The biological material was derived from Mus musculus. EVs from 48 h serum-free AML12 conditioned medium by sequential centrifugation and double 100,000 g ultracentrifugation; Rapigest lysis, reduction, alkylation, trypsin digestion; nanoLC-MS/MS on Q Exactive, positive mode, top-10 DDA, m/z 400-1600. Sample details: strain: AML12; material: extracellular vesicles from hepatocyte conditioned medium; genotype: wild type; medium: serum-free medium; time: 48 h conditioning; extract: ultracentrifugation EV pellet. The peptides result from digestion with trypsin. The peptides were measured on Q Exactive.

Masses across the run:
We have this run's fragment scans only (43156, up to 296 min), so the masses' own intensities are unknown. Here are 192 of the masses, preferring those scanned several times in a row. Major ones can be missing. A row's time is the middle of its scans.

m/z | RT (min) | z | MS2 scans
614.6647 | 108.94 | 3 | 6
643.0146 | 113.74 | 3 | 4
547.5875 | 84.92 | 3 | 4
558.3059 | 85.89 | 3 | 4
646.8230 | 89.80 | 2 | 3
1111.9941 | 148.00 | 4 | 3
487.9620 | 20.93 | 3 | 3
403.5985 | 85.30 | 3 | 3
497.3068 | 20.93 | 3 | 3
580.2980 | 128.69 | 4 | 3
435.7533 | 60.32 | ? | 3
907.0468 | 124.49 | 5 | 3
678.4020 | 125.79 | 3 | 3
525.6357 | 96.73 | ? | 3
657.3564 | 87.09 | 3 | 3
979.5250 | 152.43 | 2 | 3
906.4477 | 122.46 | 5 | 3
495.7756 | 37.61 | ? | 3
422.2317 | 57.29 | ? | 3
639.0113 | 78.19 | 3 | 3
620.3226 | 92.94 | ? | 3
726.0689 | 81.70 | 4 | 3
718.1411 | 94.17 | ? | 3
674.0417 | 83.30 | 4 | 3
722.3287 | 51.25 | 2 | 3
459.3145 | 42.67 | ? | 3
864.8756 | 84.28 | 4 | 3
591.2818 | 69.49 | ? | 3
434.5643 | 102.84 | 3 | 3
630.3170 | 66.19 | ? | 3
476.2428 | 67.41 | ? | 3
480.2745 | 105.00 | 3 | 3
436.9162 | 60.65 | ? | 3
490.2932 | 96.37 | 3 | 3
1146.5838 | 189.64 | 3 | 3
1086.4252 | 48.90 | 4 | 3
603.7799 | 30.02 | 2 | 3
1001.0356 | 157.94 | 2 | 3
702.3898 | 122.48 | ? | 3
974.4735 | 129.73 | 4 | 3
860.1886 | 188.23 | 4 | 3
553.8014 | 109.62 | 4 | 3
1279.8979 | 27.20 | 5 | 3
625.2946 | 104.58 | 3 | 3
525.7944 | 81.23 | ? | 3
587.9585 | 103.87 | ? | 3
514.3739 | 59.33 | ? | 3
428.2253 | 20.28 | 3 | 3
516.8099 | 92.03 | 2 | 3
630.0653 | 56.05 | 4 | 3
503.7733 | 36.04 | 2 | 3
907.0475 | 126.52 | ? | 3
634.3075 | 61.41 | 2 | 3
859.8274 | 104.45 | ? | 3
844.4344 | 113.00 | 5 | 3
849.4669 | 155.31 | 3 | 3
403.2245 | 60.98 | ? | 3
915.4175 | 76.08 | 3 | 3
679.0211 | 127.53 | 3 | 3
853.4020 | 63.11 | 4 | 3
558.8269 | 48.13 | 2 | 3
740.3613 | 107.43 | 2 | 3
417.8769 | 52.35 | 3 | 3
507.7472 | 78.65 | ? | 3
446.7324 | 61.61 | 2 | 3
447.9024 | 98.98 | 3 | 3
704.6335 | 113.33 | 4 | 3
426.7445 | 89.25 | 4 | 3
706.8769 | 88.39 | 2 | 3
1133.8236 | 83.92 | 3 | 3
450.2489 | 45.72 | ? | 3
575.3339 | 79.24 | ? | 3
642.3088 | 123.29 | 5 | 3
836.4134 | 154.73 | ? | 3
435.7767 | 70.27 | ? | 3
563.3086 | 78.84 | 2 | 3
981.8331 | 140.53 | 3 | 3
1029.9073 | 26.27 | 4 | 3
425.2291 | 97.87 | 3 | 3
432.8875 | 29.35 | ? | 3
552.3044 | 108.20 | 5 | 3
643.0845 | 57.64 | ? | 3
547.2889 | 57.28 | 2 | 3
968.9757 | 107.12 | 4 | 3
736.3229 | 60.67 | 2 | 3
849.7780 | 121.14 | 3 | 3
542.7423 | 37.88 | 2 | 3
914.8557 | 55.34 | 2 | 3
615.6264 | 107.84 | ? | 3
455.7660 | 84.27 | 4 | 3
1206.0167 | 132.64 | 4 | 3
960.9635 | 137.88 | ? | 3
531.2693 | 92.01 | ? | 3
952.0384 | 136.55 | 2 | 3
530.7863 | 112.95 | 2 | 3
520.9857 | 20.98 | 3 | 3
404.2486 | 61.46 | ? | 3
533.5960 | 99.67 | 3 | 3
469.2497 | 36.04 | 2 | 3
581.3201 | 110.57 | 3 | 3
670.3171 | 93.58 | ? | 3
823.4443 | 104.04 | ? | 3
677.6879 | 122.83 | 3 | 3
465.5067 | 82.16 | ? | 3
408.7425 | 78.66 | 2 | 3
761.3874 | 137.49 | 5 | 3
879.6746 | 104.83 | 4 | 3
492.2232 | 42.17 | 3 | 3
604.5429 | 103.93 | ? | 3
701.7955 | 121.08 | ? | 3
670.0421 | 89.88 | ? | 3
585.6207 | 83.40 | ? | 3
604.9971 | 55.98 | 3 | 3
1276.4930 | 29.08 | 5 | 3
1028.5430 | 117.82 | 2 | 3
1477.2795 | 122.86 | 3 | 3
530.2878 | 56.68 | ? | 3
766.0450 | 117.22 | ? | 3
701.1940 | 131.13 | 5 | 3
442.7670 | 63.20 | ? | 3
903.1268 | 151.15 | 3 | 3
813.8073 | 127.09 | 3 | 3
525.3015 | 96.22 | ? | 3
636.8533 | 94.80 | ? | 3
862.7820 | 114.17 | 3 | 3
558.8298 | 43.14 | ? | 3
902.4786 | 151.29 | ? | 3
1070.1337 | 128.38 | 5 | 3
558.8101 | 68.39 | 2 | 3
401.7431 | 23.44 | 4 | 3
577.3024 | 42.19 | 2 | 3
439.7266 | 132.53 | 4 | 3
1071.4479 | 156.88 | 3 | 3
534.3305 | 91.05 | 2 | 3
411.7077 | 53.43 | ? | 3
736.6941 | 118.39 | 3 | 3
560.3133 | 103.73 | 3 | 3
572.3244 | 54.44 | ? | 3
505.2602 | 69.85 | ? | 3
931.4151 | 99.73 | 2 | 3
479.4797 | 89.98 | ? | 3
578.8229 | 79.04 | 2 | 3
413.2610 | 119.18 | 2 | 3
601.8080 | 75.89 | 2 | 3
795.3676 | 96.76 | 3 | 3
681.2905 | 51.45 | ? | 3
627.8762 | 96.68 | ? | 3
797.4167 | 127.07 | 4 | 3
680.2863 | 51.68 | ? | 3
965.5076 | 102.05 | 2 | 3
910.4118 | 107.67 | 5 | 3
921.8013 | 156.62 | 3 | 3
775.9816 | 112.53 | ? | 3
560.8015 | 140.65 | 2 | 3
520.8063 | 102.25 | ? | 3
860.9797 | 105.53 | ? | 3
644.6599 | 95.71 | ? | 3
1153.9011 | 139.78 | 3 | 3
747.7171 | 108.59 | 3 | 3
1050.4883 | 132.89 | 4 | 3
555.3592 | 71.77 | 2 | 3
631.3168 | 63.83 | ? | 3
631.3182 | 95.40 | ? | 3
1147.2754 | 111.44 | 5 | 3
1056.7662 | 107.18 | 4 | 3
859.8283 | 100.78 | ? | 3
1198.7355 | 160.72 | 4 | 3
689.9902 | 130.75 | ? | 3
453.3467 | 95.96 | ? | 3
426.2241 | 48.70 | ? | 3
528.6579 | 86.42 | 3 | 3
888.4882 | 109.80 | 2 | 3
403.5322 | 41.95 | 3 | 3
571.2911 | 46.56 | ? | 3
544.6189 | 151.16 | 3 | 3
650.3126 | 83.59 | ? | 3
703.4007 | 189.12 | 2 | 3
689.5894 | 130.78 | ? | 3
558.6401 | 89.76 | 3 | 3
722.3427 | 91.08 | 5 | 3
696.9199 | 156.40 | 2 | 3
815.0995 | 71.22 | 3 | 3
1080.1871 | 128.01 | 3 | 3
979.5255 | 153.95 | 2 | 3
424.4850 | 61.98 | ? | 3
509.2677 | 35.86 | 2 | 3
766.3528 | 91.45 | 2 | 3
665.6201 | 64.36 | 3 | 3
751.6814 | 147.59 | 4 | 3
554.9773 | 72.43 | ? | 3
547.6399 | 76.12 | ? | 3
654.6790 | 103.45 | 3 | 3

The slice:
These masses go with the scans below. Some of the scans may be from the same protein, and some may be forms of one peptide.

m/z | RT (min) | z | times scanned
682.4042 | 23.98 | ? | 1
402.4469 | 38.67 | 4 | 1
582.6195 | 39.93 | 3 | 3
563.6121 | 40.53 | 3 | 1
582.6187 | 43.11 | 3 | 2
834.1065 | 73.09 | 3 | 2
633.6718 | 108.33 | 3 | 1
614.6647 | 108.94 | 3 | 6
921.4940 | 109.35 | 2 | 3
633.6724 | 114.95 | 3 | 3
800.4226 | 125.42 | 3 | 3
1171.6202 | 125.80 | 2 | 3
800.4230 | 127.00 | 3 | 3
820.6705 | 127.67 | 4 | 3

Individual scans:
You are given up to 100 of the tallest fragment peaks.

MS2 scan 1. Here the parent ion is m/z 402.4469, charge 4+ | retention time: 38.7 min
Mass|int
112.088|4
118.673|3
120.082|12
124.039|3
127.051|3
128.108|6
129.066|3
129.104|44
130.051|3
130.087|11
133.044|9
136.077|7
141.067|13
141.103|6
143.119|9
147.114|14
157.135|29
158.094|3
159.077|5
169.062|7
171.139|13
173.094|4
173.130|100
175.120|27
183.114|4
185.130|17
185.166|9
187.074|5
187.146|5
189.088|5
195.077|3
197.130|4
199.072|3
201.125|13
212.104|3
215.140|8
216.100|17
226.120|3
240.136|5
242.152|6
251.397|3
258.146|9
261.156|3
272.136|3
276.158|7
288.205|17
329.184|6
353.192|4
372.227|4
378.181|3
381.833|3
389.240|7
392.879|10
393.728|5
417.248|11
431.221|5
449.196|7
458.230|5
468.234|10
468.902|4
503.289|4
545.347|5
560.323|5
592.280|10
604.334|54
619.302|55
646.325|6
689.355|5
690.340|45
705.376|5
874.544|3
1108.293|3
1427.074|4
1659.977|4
Peak labels:
y1 175.120
y2 288.205
y3 417.248
y4 545.347
y5 705.376
y5²⁺ 353.192
y9³⁺ 392.879
y10²⁺ 646.325
y10³⁺ 431.221
b2 187.074
y1-NH3 158.094
b2-H2O 169.062
a2 159.077
R-NH3 immonium 112.088
C(cam) immonium 133.044
ID: EGEDDRTVC[+57.0215]KEIR
ID confidence: 90%
Protein: Clusterin (Clu, Q06890)

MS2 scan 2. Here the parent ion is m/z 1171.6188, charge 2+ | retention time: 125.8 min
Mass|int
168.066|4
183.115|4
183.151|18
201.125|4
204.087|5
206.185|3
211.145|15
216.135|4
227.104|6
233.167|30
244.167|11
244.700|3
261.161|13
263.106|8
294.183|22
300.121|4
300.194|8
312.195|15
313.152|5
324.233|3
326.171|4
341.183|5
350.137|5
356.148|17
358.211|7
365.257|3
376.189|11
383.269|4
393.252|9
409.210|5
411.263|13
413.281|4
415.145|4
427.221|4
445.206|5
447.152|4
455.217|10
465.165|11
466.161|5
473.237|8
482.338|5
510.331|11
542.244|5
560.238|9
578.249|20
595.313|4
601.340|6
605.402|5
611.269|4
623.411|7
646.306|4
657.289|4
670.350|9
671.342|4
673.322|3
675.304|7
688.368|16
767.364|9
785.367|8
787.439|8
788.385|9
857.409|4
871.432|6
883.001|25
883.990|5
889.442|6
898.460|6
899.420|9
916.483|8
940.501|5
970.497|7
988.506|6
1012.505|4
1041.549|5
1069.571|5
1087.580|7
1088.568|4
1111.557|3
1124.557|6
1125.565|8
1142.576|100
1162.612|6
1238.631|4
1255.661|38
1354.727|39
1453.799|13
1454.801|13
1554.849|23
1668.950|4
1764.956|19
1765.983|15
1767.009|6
Peak labels:
y2 244.167
y3 358.211
y4 473.237
y5 601.340
y6 688.368
y7 787.439
y8 916.483
y10 1142.576
y11 1255.661
y12 1354.727
y13 1453.799
y14 1554.849
y16²⁺ 883.001
y17²⁺ 940.501
y19²⁺ 1041.549
b2 261.161
b3 376.189
b5 578.249
b6 675.304
b7 788.385
b8 889.442
b9 988.506
b10 1087.580
y3-NH3 341.183
y6-H2O 670.350
y6-NH3 671.342
y8-H2O 898.460
y10-H2O 1124.557
y10-NH3 1125.565
y11-NH3 1238.631
b4-H2O 445.206
b5-H2O 560.238
b6-H2O 657.289
b8-H2O 871.432
b9-H2O 970.497
b10-H2O 1069.571
a2 233.167
p-H2O²⁺ 1162.612
int TV-H2O 183.115
int PI-CO 183.151
int TV 201.125
int PI 211.145
int SK 216.135
int PE 227.104
int FD 263.106
int PIT-H2O 294.183
int SDP 300.121
int TVV 300.194
int PIT 312.195
int DPI 326.171
int FDS 350.137
int PEE 356.148
int PITV 411.263
int ITVV 413.281
int DPIT 427.221
int PEEV 455.217
int FDSD 465.165
int PITVV 510.331
y13 iso1 1454.801
ID: LFDSDPITVVLPEEVSKDNPK
ID confidence: 99%
Protein: Clusterin (Clu, Q06890)

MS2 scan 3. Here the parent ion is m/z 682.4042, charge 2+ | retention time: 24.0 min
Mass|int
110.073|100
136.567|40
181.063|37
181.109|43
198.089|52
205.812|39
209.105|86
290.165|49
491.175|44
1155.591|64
Peak labels:
b2 209.105
a2 181.109
H immonium 110.073
ID: HAQRQLAIATVR
ID confidence: 60%
Protein: Arf-GAP with GTPase, ANK repeat and PH domain-containing protein 2 (Agap2, A0A5F8MPB7), if the peptide is right

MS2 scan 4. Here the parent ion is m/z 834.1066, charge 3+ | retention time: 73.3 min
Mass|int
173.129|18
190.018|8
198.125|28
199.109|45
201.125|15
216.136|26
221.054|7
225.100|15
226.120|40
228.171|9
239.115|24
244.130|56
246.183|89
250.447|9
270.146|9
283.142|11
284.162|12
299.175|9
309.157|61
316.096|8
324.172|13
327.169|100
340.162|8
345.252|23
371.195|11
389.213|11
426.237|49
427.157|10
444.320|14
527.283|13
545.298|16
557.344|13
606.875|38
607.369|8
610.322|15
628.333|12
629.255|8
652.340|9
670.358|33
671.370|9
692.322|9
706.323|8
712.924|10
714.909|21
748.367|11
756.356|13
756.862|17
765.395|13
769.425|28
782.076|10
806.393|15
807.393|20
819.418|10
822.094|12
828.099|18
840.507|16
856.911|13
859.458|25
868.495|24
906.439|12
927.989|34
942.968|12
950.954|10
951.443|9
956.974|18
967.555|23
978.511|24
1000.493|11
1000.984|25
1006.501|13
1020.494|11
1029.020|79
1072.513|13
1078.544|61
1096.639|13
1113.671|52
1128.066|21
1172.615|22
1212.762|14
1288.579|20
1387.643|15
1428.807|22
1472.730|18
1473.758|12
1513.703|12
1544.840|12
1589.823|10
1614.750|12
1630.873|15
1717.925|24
Peak labels:
y2 246.183
y3 345.252
y3²⁺ 173.129
y4 444.320
y10 1113.671
y10²⁺ 557.344
y11²⁺ 606.875
y13 1428.807
y13²⁺ 714.909
y15 1630.873
y16 1717.925
y16²⁺ 859.458
y17²⁺ 927.989
y18²⁺ 978.511
y19²⁺ 1029.020
y22²⁺ 1172.615
y22³⁺ 782.076
b2 244.130
b5 545.298
b10 1072.513
b12 1288.579
b13 1387.643
b20²⁺ 1078.544
b21²⁺ 1128.066
y2-H2O 228.171
y10-NH3 1096.639
b2-H2O 226.120
b3-H2O 327.169
b4-H2O 426.237
b5-H2O 527.283
b6-H2O 628.333
b7-H2O 765.395
b19-NH3²⁺ 1020.494
a2 216.136
p-H2O³⁺ 828.099
int TV 201.125
int HS 225.100
int TH 239.115
int VPS 284.162
int TTH 340.162
int HSSD 427.157
int PSRVTE 670.358
ID: [+57.0215]-VSTVTTHSSDSEVPSRVTEVVVK
ID confidence: 80%
Protein: Clusterin (Clu, Q06890), if the peptide is right

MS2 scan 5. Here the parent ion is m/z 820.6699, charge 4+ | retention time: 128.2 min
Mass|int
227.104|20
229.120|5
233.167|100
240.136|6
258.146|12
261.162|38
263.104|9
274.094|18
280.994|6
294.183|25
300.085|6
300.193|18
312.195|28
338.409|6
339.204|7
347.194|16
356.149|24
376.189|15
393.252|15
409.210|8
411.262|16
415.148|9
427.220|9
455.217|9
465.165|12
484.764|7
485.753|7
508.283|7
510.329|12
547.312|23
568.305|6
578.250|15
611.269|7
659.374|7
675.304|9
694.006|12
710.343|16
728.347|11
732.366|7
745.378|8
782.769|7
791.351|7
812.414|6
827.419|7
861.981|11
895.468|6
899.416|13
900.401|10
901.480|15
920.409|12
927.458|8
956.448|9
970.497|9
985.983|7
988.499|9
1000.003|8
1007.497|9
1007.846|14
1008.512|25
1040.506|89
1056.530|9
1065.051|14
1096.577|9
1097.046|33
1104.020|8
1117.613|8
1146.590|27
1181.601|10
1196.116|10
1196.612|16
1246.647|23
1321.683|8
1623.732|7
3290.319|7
Relative to scan 2, this peptide measures about 937.43 Da heavier. Shared peaks include that scan's b2, b3, b5, b6 and b9. Moved by the same mass: scan 2's y2 to 1181.601 (y10 here).
Peak labels:
y3 347.194
y5 547.312
y8 956.448
y10 1181.601
y16²⁺ 927.458
y18²⁺ 1040.506
y18³⁺ 694.006
y19²⁺ 1097.046
y20²⁺ 1146.590
y21²⁺ 1196.116
y22²⁺ 1246.647
y24³⁺ 901.480
b2 261.162
b3 376.189
b5 578.250
b6 675.304
b9 988.499
y2-H2O 258.146
y7-CH4SO 745.378
y18-CH4SO²⁺ 1008.512
y19-CH4SO²⁺ 1065.051
b9-H2O 970.497
a2 233.167
int PE 227.104
int EV 229.120
int FD 263.104
int PIT-H2O 294.183
int TVV 300.193
int PIT 312.195
int PEE 356.149
int PITV 411.262
int DSDP 415.148
int DPIT 427.220
int PEEV 455.217
int FDSD 465.165
int PITVV 510.329
y21²⁺ iso1 1196.612
ID: LFDSDPITVVLPEEVSKDNPKFM[+15.9949]DTVAEK
ID confidence: 99%
Protein: Clusterin (Clu, Q06890)

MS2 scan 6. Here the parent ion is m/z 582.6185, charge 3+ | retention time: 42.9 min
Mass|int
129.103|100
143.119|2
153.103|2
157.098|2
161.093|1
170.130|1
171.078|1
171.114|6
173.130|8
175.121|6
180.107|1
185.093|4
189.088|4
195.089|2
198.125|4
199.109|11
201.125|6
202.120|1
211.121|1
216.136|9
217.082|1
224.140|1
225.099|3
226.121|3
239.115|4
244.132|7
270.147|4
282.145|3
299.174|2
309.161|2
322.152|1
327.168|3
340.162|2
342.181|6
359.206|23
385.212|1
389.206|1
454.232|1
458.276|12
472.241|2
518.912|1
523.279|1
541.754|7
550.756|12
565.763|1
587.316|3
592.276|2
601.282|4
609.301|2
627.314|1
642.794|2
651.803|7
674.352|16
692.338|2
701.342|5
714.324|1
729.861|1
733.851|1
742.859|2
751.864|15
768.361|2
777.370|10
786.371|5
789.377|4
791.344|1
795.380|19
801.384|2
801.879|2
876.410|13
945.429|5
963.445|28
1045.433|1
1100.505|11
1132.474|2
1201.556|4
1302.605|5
Peak labels:
y1 175.121
y3 359.206
y3²⁺ 180.107
y4 458.276
y5 587.316
y6 674.352
y7 789.377
y8 876.410
y9 963.445
y10 1100.505
y10²⁺ 550.756
y11 1201.556
y11²⁺ 601.282
y12 1302.605
y12²⁺ 651.803
y13²⁺ 701.342
y14²⁺ 751.864
y15²⁺ 795.380
b1 157.098
b2 244.132
b14²⁺ 742.859
b15²⁺ 786.371
y3-NH3 342.181
y9-H2O 945.429
y10-H2O²⁺ 541.754
y11-H2O²⁺ 592.276
y12-H2O²⁺ 642.794
y13-H2O²⁺ 692.338
b2-H2O 226.121
b3-H2O 327.168
b14-H2O²⁺ 733.851
b15-H2O²⁺ 777.370
a1 129.103
a2 216.136
int ST-CO 161.093
int ST-H2O 171.078
int TV-CO 173.130
int PS 185.093
int ST 189.088
int TV 201.125
int TH-CO 211.121
int SE 217.082
int HS 225.099
int TH 239.115
int TTH-H2O 322.152
int TTH 340.162
int STVT 389.206
ID: [+57.0215]-VSTVTTHSSDSEVPSR
ID confidence: 85%
Protein: Clusterin (Clu, Q06890)

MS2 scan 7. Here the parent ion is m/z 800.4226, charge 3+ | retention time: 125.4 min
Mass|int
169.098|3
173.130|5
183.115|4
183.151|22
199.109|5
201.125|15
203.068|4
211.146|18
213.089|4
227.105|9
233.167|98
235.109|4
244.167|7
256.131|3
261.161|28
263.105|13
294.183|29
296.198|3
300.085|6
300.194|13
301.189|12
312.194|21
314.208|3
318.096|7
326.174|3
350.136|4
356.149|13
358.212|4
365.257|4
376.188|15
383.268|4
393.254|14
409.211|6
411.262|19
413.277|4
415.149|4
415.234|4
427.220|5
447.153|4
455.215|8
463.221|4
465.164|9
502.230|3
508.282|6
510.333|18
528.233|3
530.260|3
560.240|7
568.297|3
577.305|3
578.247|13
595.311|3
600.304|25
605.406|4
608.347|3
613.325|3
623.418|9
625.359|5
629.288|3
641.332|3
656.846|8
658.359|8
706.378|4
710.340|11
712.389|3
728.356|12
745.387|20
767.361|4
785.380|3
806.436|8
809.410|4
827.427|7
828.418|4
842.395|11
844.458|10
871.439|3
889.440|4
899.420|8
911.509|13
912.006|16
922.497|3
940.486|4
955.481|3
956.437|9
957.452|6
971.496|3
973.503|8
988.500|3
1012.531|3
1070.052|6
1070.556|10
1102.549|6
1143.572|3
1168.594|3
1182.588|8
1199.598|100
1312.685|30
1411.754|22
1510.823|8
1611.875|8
Peak labels:
y2 244.167
y3 358.212
y4 530.260
y5 658.359
y6 745.387
y7 844.458
y8 973.503
y9 1102.549
y10 1199.598
y10²⁺ 600.304
y11 1312.685
y11²⁺ 656.846
y12 1411.754
y12²⁺ 706.378
y13 1510.823
y14 1611.875
y14²⁺ 806.436
y16²⁺ 911.509
y18²⁺ 1012.531
y19²⁺ 1070.052
b2 261.161
b3 376.188
b4 463.221
b5 578.247
b8 889.440
b9 988.500
y5-NH3 641.332
y6-NH3 728.356
y7-NH3 827.427
y8-H2O 955.481
b5-H2O 560.240
a2 233.167
int TV-CO 173.130
int TV-H2O 183.115
int PI-CO 183.151
int PE-CO 199.109
int TV 201.125
int DS 203.068
int PI 211.146
int DP 213.089
int PE 227.105
int FD-CO 235.109
int FD 263.105
int PIT-H2O 294.183
int ITV-H2O 296.198
int DSD-H2O 300.085
int TVV 300.194
int PIT 312.194
int ITV 314.208
int DSD 318.096
int DPI 326.174
int FDS 350.136
int PEE 356.149
int PITV 411.262
int ITVV 413.277
int DSDP 415.149
int DPIT 427.220
int PEEV 455.215
int FDSD 465.164
int SKD[+57.0215]N 502.230
int PITVV 510.333
int PITVVL 623.418
y16²⁺ iso1 912.006
y19²⁺ iso1 1070.556
ID: LFDSDPITVVLPEEVSKD[+57.0215]NPK
ID confidence: 40%
Close rivals: LFDSDPITVVLPEEVSKDNPK[+57.0215] 20%; LFDSDPITVVLPEEVSK[+57.0215]DNPK 10%
Protein: Clusterin (Clu, Q06890), if the peptide is right

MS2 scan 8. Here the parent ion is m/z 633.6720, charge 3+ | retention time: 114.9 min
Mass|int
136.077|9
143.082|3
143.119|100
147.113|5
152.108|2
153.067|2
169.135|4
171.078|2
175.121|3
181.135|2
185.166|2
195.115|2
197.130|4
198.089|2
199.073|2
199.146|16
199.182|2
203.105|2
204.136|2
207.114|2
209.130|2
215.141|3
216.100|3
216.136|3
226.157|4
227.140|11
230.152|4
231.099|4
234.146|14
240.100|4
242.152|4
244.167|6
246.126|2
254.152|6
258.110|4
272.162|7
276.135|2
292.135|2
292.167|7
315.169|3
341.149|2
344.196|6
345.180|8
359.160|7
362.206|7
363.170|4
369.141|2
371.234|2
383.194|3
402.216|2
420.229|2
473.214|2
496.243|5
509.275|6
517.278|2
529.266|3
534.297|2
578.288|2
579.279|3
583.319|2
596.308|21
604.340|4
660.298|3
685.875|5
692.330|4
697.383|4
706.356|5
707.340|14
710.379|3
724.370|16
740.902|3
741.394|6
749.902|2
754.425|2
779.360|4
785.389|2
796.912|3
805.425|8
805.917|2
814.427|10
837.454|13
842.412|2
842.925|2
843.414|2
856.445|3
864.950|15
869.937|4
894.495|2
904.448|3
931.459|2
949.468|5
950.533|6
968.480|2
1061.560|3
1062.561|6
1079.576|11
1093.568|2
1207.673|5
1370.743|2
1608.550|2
Peak labels:
y1 147.113
y2 234.146
y3 362.206
y4 509.275
y5 596.308
y6 724.370
y7 837.454
y8 950.533
y9 1079.576
y10 1207.673
y10²⁺ 604.340
y11 1370.743
y11²⁺ 685.875
y12²⁺ 749.902
y13²⁺ 814.427
y14²⁺ 864.950
b2 272.162
b4 529.266
b5 692.330
b7 949.468
b8 1062.561
y2-H2O 216.136
y3-H2O 344.196
y3-NH3 345.180
y5-NH3 579.279
y6-H2O 706.356
y6-NH3 707.340
y9-H2O 1061.560
y12-H2O²⁺ 740.902
y12-NH3²⁺ 741.394
y13-H2O²⁺ 805.425
y13-NH3²⁺ 805.917
y14-NH3²⁺ 856.445
b2-H2O 254.152
b3-H2O 383.194
b7-H2O 931.459
a1 143.119
a2 244.167
int QS-H2O 198.089
int TE-CO 203.105
int QS 216.100
int TE 231.099
int EQ-H2O 240.100
int LQ 242.152
int EQ 258.110
int FQ 276.135
int YK 292.167
int TEQ-H2O 341.149
int TEQ 359.160
int QSF 363.170
int KEL 371.234
int QYK 420.229
int YKEL 534.297
Y immonium 136.077
ID: [+57.0215]-LTEQYKELLQSFQSK
ID confidence: 85%
Protein: Clusterin (Clu, Q06890)

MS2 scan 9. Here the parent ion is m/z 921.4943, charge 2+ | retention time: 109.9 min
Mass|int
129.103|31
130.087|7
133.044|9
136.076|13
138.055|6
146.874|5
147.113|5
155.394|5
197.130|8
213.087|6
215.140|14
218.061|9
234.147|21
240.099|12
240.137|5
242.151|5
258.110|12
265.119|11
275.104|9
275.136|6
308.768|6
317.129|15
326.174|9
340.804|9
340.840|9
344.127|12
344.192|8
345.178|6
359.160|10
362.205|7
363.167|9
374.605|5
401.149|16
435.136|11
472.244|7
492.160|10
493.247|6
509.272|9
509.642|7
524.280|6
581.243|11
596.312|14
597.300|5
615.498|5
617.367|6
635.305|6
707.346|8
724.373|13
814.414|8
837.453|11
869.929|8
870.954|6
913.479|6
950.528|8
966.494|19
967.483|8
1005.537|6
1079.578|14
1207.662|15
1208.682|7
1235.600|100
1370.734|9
Against scan 8, the neutral mass is about 57.02 Da lighter. Recurring here: scan 8's y5, y6, y7, y8, y9, y10, y11 and y13²⁺. Moved by the same mass: scan 8's b2 to 215.140, b4 to 472.244, b5 to 635.305, b8 to 1005.537.
Peak labels:
y1 147.113
y2 234.147
y3 362.205
y4 509.272
y5 596.312
y6 724.373
y7 837.453
y8 950.528
y9 1079.578
y10 1207.662
y11 1370.734
y13²⁺ 814.414
b2 215.140
b4 472.244
b5 635.305
b8 1005.537
y1-H2O 129.103
y1-NH3 130.087
y3-H2O 344.192
y3-NH3 345.178
y6-NH3 707.346
b2-H2O 197.130
b3-H2O 326.174
int TEQ 359.160
int QSF 363.167
Y immonium 136.076
ID: LTEQYKELLQSFQSK
ID confidence: 99%
Protein: Clusterin (Clu, Q06890)

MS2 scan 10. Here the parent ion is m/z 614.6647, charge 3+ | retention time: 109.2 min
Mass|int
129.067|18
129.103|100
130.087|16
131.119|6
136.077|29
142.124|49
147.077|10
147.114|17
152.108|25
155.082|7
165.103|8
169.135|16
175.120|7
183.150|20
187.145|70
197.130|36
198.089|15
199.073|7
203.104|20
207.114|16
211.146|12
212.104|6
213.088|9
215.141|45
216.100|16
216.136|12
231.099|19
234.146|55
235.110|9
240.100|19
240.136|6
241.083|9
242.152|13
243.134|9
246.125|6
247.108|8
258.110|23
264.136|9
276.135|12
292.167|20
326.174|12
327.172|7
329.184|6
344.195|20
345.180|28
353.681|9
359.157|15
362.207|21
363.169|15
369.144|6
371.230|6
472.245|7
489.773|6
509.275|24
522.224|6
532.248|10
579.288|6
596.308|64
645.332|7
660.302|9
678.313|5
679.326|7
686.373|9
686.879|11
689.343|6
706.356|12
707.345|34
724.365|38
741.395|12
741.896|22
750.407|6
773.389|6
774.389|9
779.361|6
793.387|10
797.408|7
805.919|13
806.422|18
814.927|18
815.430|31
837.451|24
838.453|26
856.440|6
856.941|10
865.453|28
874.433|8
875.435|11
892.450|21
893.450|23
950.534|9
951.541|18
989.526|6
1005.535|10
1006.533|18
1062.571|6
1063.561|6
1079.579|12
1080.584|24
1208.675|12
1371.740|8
Same neutral mass as scan 9, in a different charge state. Shared peaks include that scan's y2, y3, y4, y5, y6, y7, y8 and y9.
Peak labels:
y1 147.114
y2 234.146
y3 362.207
y4 509.275
y5 596.308
y6 724.365
y7 837.451
y8 950.534
y9 1079.579
b2 215.141
b4 472.245
b7 892.450
b8 1005.535
y1-H2O 129.103
y1-NH3 130.087
y2-H2O 216.136
y3-H2O 344.195
y3-NH3 345.180
y5-NH3 579.288
y6-H2O 706.356
y6-NH3 707.345
y6-H2O²⁺ 353.681
y12-NH3²⁺ 741.395
y13-NH3²⁺ 805.919
y14-NH3²⁺ 856.440
b2-H2O 197.130
b3-H2O 326.174
b7-H2O 874.433
a2 187.145
int QS-H2O 198.089
int TE-CO 203.104
int SF-CO 207.114
int TE-H2O 213.088
int QS 216.100
int TE 231.099
int SF 235.110
int EQ-H2O 240.100
int LQ 242.152
int EL 243.134
int EQ 258.110
int FQ 276.135
int YK 292.167
int LQS 329.184
int TEQ 359.157
int QSF 363.169
int KEL 371.230
int TEQY 522.224
Y immonium 136.077
y12-NH3²⁺ iso1 741.896
y13-NH3²⁺ iso1 806.422
y7 iso1 838.453
y14-NH3²⁺ iso1 856.941
b7 iso1 893.450
ID: LTEQYKELLQSFQSK
ID confidence: 99%
Protein: Clusterin (Clu, Q06890)

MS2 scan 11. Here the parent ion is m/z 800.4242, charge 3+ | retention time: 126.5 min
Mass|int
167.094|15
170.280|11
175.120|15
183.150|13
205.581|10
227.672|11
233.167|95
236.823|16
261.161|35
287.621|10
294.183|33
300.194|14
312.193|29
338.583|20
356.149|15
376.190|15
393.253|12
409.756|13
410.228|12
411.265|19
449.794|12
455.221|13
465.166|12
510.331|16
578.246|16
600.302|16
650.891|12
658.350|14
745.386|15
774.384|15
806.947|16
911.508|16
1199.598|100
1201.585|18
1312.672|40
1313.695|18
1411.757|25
Peak labels:
y5 658.350
y6 745.386
y10 1199.598
y10²⁺ 600.302
y11 1312.672
y12 1411.757
y16²⁺ 911.508
b2 261.161
b3 376.190
b5 578.246
y4-H2O 455.221
a2 233.167
int PIT-H2O 294.183
int TVV 300.194
int PIT 312.193
int PEE 356.149
int PITV 411.265
int FDSD 465.166
int PITVV 510.331
ID: LFDSDPITVVLPEEVSK[+57.0215]DNPK
ID confidence: 30%
Close rivals: LFDSDPITVVLPEEVSKD[+57.0215]NPK 5%
Protein: Clusterin (Clu, Q06890), if the peptide is right

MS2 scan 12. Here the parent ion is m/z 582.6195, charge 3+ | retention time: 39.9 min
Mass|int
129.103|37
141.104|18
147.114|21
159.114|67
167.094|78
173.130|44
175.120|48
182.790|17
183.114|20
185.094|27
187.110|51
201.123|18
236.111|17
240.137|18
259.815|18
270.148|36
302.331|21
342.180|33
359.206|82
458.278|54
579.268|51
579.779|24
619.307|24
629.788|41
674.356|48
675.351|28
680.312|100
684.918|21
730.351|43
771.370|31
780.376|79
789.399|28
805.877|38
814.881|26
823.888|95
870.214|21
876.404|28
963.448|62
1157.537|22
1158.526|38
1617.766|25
The same precursor as scan 6, but 3 min earlier. A modification may sit on another residue here, which would move the fragments between the two sites. Recurring here: scan 6's y1, y3, y4, y6, y8 and y9.
Peak labels:
y1 175.120
y3 359.206
y4 458.278
y6 674.356
y8 876.404
y9 963.448
y10 1157.537
y10²⁺ 579.268
y11²⁺ 629.788
y12²⁺ 680.312
y14²⁺ 780.376
y15²⁺ 823.888
b2 187.110
y3-NH3 342.180
y7-H2O 771.370
y15-H2O²⁺ 814.881
b3-H2O 270.148
a2 159.114
int TV-CO 173.130
int TV-H2O 183.114
int PS 185.094
int TV 201.123
ID: VSTVTTH[+57.0215]SSDSEVPSR
ID confidence: 90%
Protein: Clusterin (Clu, Q06890)

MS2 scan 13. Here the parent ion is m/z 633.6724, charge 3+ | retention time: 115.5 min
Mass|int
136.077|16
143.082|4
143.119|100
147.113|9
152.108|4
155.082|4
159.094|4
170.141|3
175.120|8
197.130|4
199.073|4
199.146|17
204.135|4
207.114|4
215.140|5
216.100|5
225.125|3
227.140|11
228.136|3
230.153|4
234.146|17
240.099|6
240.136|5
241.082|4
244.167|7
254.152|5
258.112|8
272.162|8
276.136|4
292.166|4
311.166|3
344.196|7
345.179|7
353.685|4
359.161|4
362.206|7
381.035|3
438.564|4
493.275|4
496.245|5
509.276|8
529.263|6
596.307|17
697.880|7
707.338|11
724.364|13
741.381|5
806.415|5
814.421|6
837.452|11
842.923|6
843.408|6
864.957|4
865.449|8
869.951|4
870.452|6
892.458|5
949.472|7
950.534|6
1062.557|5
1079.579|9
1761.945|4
The same precursor as scan 8. The peaks in common include that scan's y4, y5, y6, y7, y8, y9, y13²⁺ and y14²⁺.
Peak labels:
y1 147.113
y2 234.146
y3 362.206
y4 509.276
y5 596.307
y6 724.364
y7 837.452
y8 950.534
y9 1079.579
y13²⁺ 814.421
y14²⁺ 864.957
b2 272.162
b4 529.263
b7 949.472
b8 1062.557
y3-H2O 344.196
y3-NH3 345.179
y6-NH3 707.338
y6-H2O²⁺ 353.685
y12-NH3²⁺ 741.381
b2-H2O 254.152
a1 143.119
a2 244.167
int QS 216.100
int EQ-H2O 240.099
int EQ 258.112
int FQ 276.136
int YK 292.166
int TEQ 359.161
Y immonium 136.077
ID: [+57.0215]-LTEQYKELLQSFQSK
ID confidence: 85%
Protein: Clusterin (Clu, Q06890)

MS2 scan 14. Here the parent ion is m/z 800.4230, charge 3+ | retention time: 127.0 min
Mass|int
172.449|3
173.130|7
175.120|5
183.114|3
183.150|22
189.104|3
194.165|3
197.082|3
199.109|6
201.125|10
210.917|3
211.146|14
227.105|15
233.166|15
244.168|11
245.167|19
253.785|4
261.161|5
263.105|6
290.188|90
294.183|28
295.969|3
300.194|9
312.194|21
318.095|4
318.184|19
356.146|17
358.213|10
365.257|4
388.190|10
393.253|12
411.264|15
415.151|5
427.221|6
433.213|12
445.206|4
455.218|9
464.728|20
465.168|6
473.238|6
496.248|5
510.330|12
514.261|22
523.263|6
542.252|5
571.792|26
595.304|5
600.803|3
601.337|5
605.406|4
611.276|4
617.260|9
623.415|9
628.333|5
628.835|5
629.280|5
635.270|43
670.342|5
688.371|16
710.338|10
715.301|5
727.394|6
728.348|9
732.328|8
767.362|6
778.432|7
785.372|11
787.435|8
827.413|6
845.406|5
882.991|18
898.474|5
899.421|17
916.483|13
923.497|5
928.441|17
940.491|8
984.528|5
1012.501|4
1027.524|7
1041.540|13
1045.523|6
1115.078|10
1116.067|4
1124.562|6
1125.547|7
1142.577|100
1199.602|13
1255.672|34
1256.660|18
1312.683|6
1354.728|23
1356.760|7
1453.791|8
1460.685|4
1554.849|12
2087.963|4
Relative to scan 2, this peptide measures about 57.02 Da heavier. Recurring here: scan 2's y8, y10, y11, y13, y14, y16²⁺, y17²⁺ and y19²⁺. Shifted by that mass: that scan's b2 to 318.184, b3 to 433.213, b5 to 635.270, b6 to 732.328, b7 to 845.406.
Peak labels:
y2 244.168
y3 358.213
y4 473.238
y5 601.337
y6 688.371
y7 787.435
y8 916.483
y9²⁺ 523.263
y10 1142.577
y10²⁺ 571.792
y11 1255.672
y11²⁺ 628.333
y13 1453.791
y13²⁺ 727.394
y14 1554.849
y16²⁺ 882.991
y17²⁺ 940.491
y19²⁺ 1041.540
y20²⁺ 1115.078
b2 318.184
b3 433.213
b5 635.270
b6 732.328
b7 845.406
b9 1045.523
b12 1354.728
y4-H2O 455.218
y6-H2O 670.342
y8-H2O 898.474
y9-H2O²⁺ 514.261
y10-H2O 1124.562
y10-NH3 1125.547
b5-H2O 617.260
b7-H2O 827.413
b8-H2O 928.441
b9-H2O 1027.524
b18-H2O²⁺ 1012.501
a2 290.188
int TV-CO 173.130
int TV-H2O 183.114
int PI-CO 183.150
int PE-CO 199.109
int TV 201.125
int PI 211.146
int PE 227.105
int FD 263.105
int PIT-H2O 294.183
int TVV 300.194
int PIT 312.194
int DSD 318.095
int PEE 356.146
int PITV 411.264
int DSDP 415.151
int DPIT 427.221
int SKDN 445.206
int FDSD 465.168
int PITVV 510.330
int PEEVS 542.252
int PITVVL 623.415
y11²⁺ iso1 628.835
ID: [+57.0215]-LFDSDPITVVLPEEVSKDNPK
ID confidence: 90%
Protein: Clusterin (Clu, Q06890)

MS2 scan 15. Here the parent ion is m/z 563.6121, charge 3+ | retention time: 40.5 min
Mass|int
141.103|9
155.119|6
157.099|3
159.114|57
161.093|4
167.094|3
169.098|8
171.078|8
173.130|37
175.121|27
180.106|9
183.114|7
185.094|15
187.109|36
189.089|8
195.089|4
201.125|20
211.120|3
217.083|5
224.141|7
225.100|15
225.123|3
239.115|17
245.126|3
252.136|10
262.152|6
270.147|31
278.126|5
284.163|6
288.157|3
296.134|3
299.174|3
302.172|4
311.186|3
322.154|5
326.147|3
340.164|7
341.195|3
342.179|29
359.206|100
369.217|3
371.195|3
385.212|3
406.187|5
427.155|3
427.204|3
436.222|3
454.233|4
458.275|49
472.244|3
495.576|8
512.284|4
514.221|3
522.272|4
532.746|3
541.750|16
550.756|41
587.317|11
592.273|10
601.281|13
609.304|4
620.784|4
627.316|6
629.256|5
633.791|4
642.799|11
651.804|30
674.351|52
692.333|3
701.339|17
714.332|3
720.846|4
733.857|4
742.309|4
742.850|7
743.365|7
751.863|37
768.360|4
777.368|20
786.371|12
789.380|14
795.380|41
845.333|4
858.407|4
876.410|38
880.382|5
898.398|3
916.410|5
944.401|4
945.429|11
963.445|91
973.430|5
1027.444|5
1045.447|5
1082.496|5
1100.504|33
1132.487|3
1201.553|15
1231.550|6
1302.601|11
Compared with scan 6, this peptide measures about 57.02 Da lighter. Shared peaks include that scan's y10²⁺, y11, y11²⁺, y12, y12²⁺, y13²⁺, y14²⁺ and y15²⁺. Moved by the same mass: scan 6's b2 to 187.109.
Peak labels:
y1 175.121
y2 262.152
y3 359.206
y3²⁺ 180.106
y4 458.275
y5 587.317
y6 674.351
y7 789.380
y8 876.410
y9 963.445
y10 1100.504
y10²⁺ 550.756
y11 1201.553
y11²⁺ 601.281
y12 1302.601
y12²⁺ 651.804
y13²⁺ 701.339
y14²⁺ 751.863
y15²⁺ 795.380
b2 187.109
b3 288.157
b12 1231.550
y2-NH3 245.126
y3-H2O 341.195
y3-NH3 342.179
y8-H2O 858.407
y9-H2O 945.429
y10-H2O 1082.496
y10-H2O²⁺ 541.750
y11-H2O²⁺ 592.273
y12-H2O²⁺ 642.799
y13-H2O²⁺ 692.333
y14-H2O²⁺ 742.850
y15-H2O²⁺ 786.371
b2-H2O 169.098
b3-H2O 270.147
b4-H2O 369.217
a2 159.114
int PS-CO 157.099
int ST-CO 161.093
int ST-H2O 171.078
int TV-CO 173.130
int TV-H2O 183.114
int PS 185.094
int ST 189.089
int TV 201.125
int TH-CO 211.120
int SE 217.083
int HS 225.100
int TH 239.115
int VPS 284.163
int TVT 302.172
int TTH-H2O 322.154
int THS 326.147
int TTH 340.164
ID: VSTVTTHSSDSEVPSR
ID confidence: 99%
Protein: Clusterin (Clu, Q06890)

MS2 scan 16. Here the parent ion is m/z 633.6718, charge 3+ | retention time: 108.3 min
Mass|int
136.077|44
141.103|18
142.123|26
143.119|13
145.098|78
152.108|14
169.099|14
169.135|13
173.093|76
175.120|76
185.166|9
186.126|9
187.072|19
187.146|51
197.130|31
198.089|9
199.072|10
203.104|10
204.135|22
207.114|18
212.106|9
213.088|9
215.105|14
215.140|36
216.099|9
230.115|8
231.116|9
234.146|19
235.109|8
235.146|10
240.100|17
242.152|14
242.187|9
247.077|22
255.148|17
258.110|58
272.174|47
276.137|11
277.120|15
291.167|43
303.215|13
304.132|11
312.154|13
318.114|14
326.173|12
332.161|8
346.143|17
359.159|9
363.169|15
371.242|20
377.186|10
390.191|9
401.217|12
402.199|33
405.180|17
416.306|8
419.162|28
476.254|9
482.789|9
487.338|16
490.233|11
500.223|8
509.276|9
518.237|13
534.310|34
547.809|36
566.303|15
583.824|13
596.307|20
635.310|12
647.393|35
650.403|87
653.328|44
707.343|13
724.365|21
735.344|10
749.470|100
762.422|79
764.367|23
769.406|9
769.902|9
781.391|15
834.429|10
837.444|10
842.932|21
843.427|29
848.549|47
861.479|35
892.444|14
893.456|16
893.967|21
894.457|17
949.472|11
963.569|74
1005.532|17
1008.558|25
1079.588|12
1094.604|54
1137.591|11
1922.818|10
Relative to scan 9, the neutral mass is about 57.02 Da heavier. Recurring here: that scan's b2, b5 and b8. Moved by the same mass: that scan's y1 to 204.135, y2 to 291.167, y4 to 566.303, y5 to 653.328, y6 to 781.391.
Peak labels:
y1 204.135
y2 291.167
y4 566.303
y5 653.328
y6 781.391
y13²⁺ 842.932
y14²⁺ 893.456
b2 215.140
b5 635.310
b7 892.444
b8 1005.532
y1-H2O 186.126
y3-H2O 401.217
y3-NH3 402.199
y6-NH3 764.367
y12-H2O²⁺ 769.406
y12-NH3²⁺ 769.902
y13-NH3²⁺ 834.429
b2-H2O 197.130
b3-H2O 326.173
a2 187.146
int TEQ 359.159
int QSF 363.169
int LQSF 476.254
Y immonium 136.077
y13²⁺ iso1 843.427
ID: LTEQYKELLQSFQSK[+57.0215]
ID confidence: 75%
Protein: Clusterin (Clu, Q06890), if the peptide is right

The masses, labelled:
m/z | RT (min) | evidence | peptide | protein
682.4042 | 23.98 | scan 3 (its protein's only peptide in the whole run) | HAQRQLAIATVR (uncertain) | Agap2, if the peptide is right (rests on one peptide)
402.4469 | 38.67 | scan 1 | EGEDDRTVC[+57.0215]KEIR | Clu
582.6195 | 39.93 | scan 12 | VSTVTTH[+57.0215]SSDSEVPSR | Clu
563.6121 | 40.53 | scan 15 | VSTVTTHSSDSEVPSR | Clu
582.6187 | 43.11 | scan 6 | [+57.0215]-VSTVTTHSSDSEVPSR | Clu
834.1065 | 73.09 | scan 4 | [+57.0215]-VSTVTTHSSDSEVPSRVTEVVVK (uncertain) | Clu, if the peptide is right
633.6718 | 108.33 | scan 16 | LTEQYKELLQSFQSK[+57.0215] (uncertain) | Clu, if the peptide is right
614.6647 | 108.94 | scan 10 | LTEQYKELLQSFQSK | Clu
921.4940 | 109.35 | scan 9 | LTEQYKELLQSFQSK | Clu
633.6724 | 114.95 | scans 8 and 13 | [+57.0215]-LTEQYKELLQSFQSK | Clu
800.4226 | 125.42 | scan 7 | LFDSDPITVVLPEEVSKD[+57.0215]NPK (only a guess) | Clu, if the peptide is right
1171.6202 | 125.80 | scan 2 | LFDSDPITVVLPEEVSKDNPK | Clu
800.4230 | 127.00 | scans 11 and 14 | [+57.0215]-LFDSDPITVVLPEEVSKDNPK | Clu
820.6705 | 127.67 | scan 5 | LFDSDPITVVLPEEVSKDNPKFM[+15.9949]DTVAEK | Clu

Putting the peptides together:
- Scans 1, 2, 5, 6, 8, 9, 10, 12, 13, 14 and 15: 5 peptides of Clusterin (Clu, Q06890). These scans cover residues 276-288, 336-350, 385-400 and 408-436 of its 448 residues. Scans 4, 7, 11 and 16 may belong here too.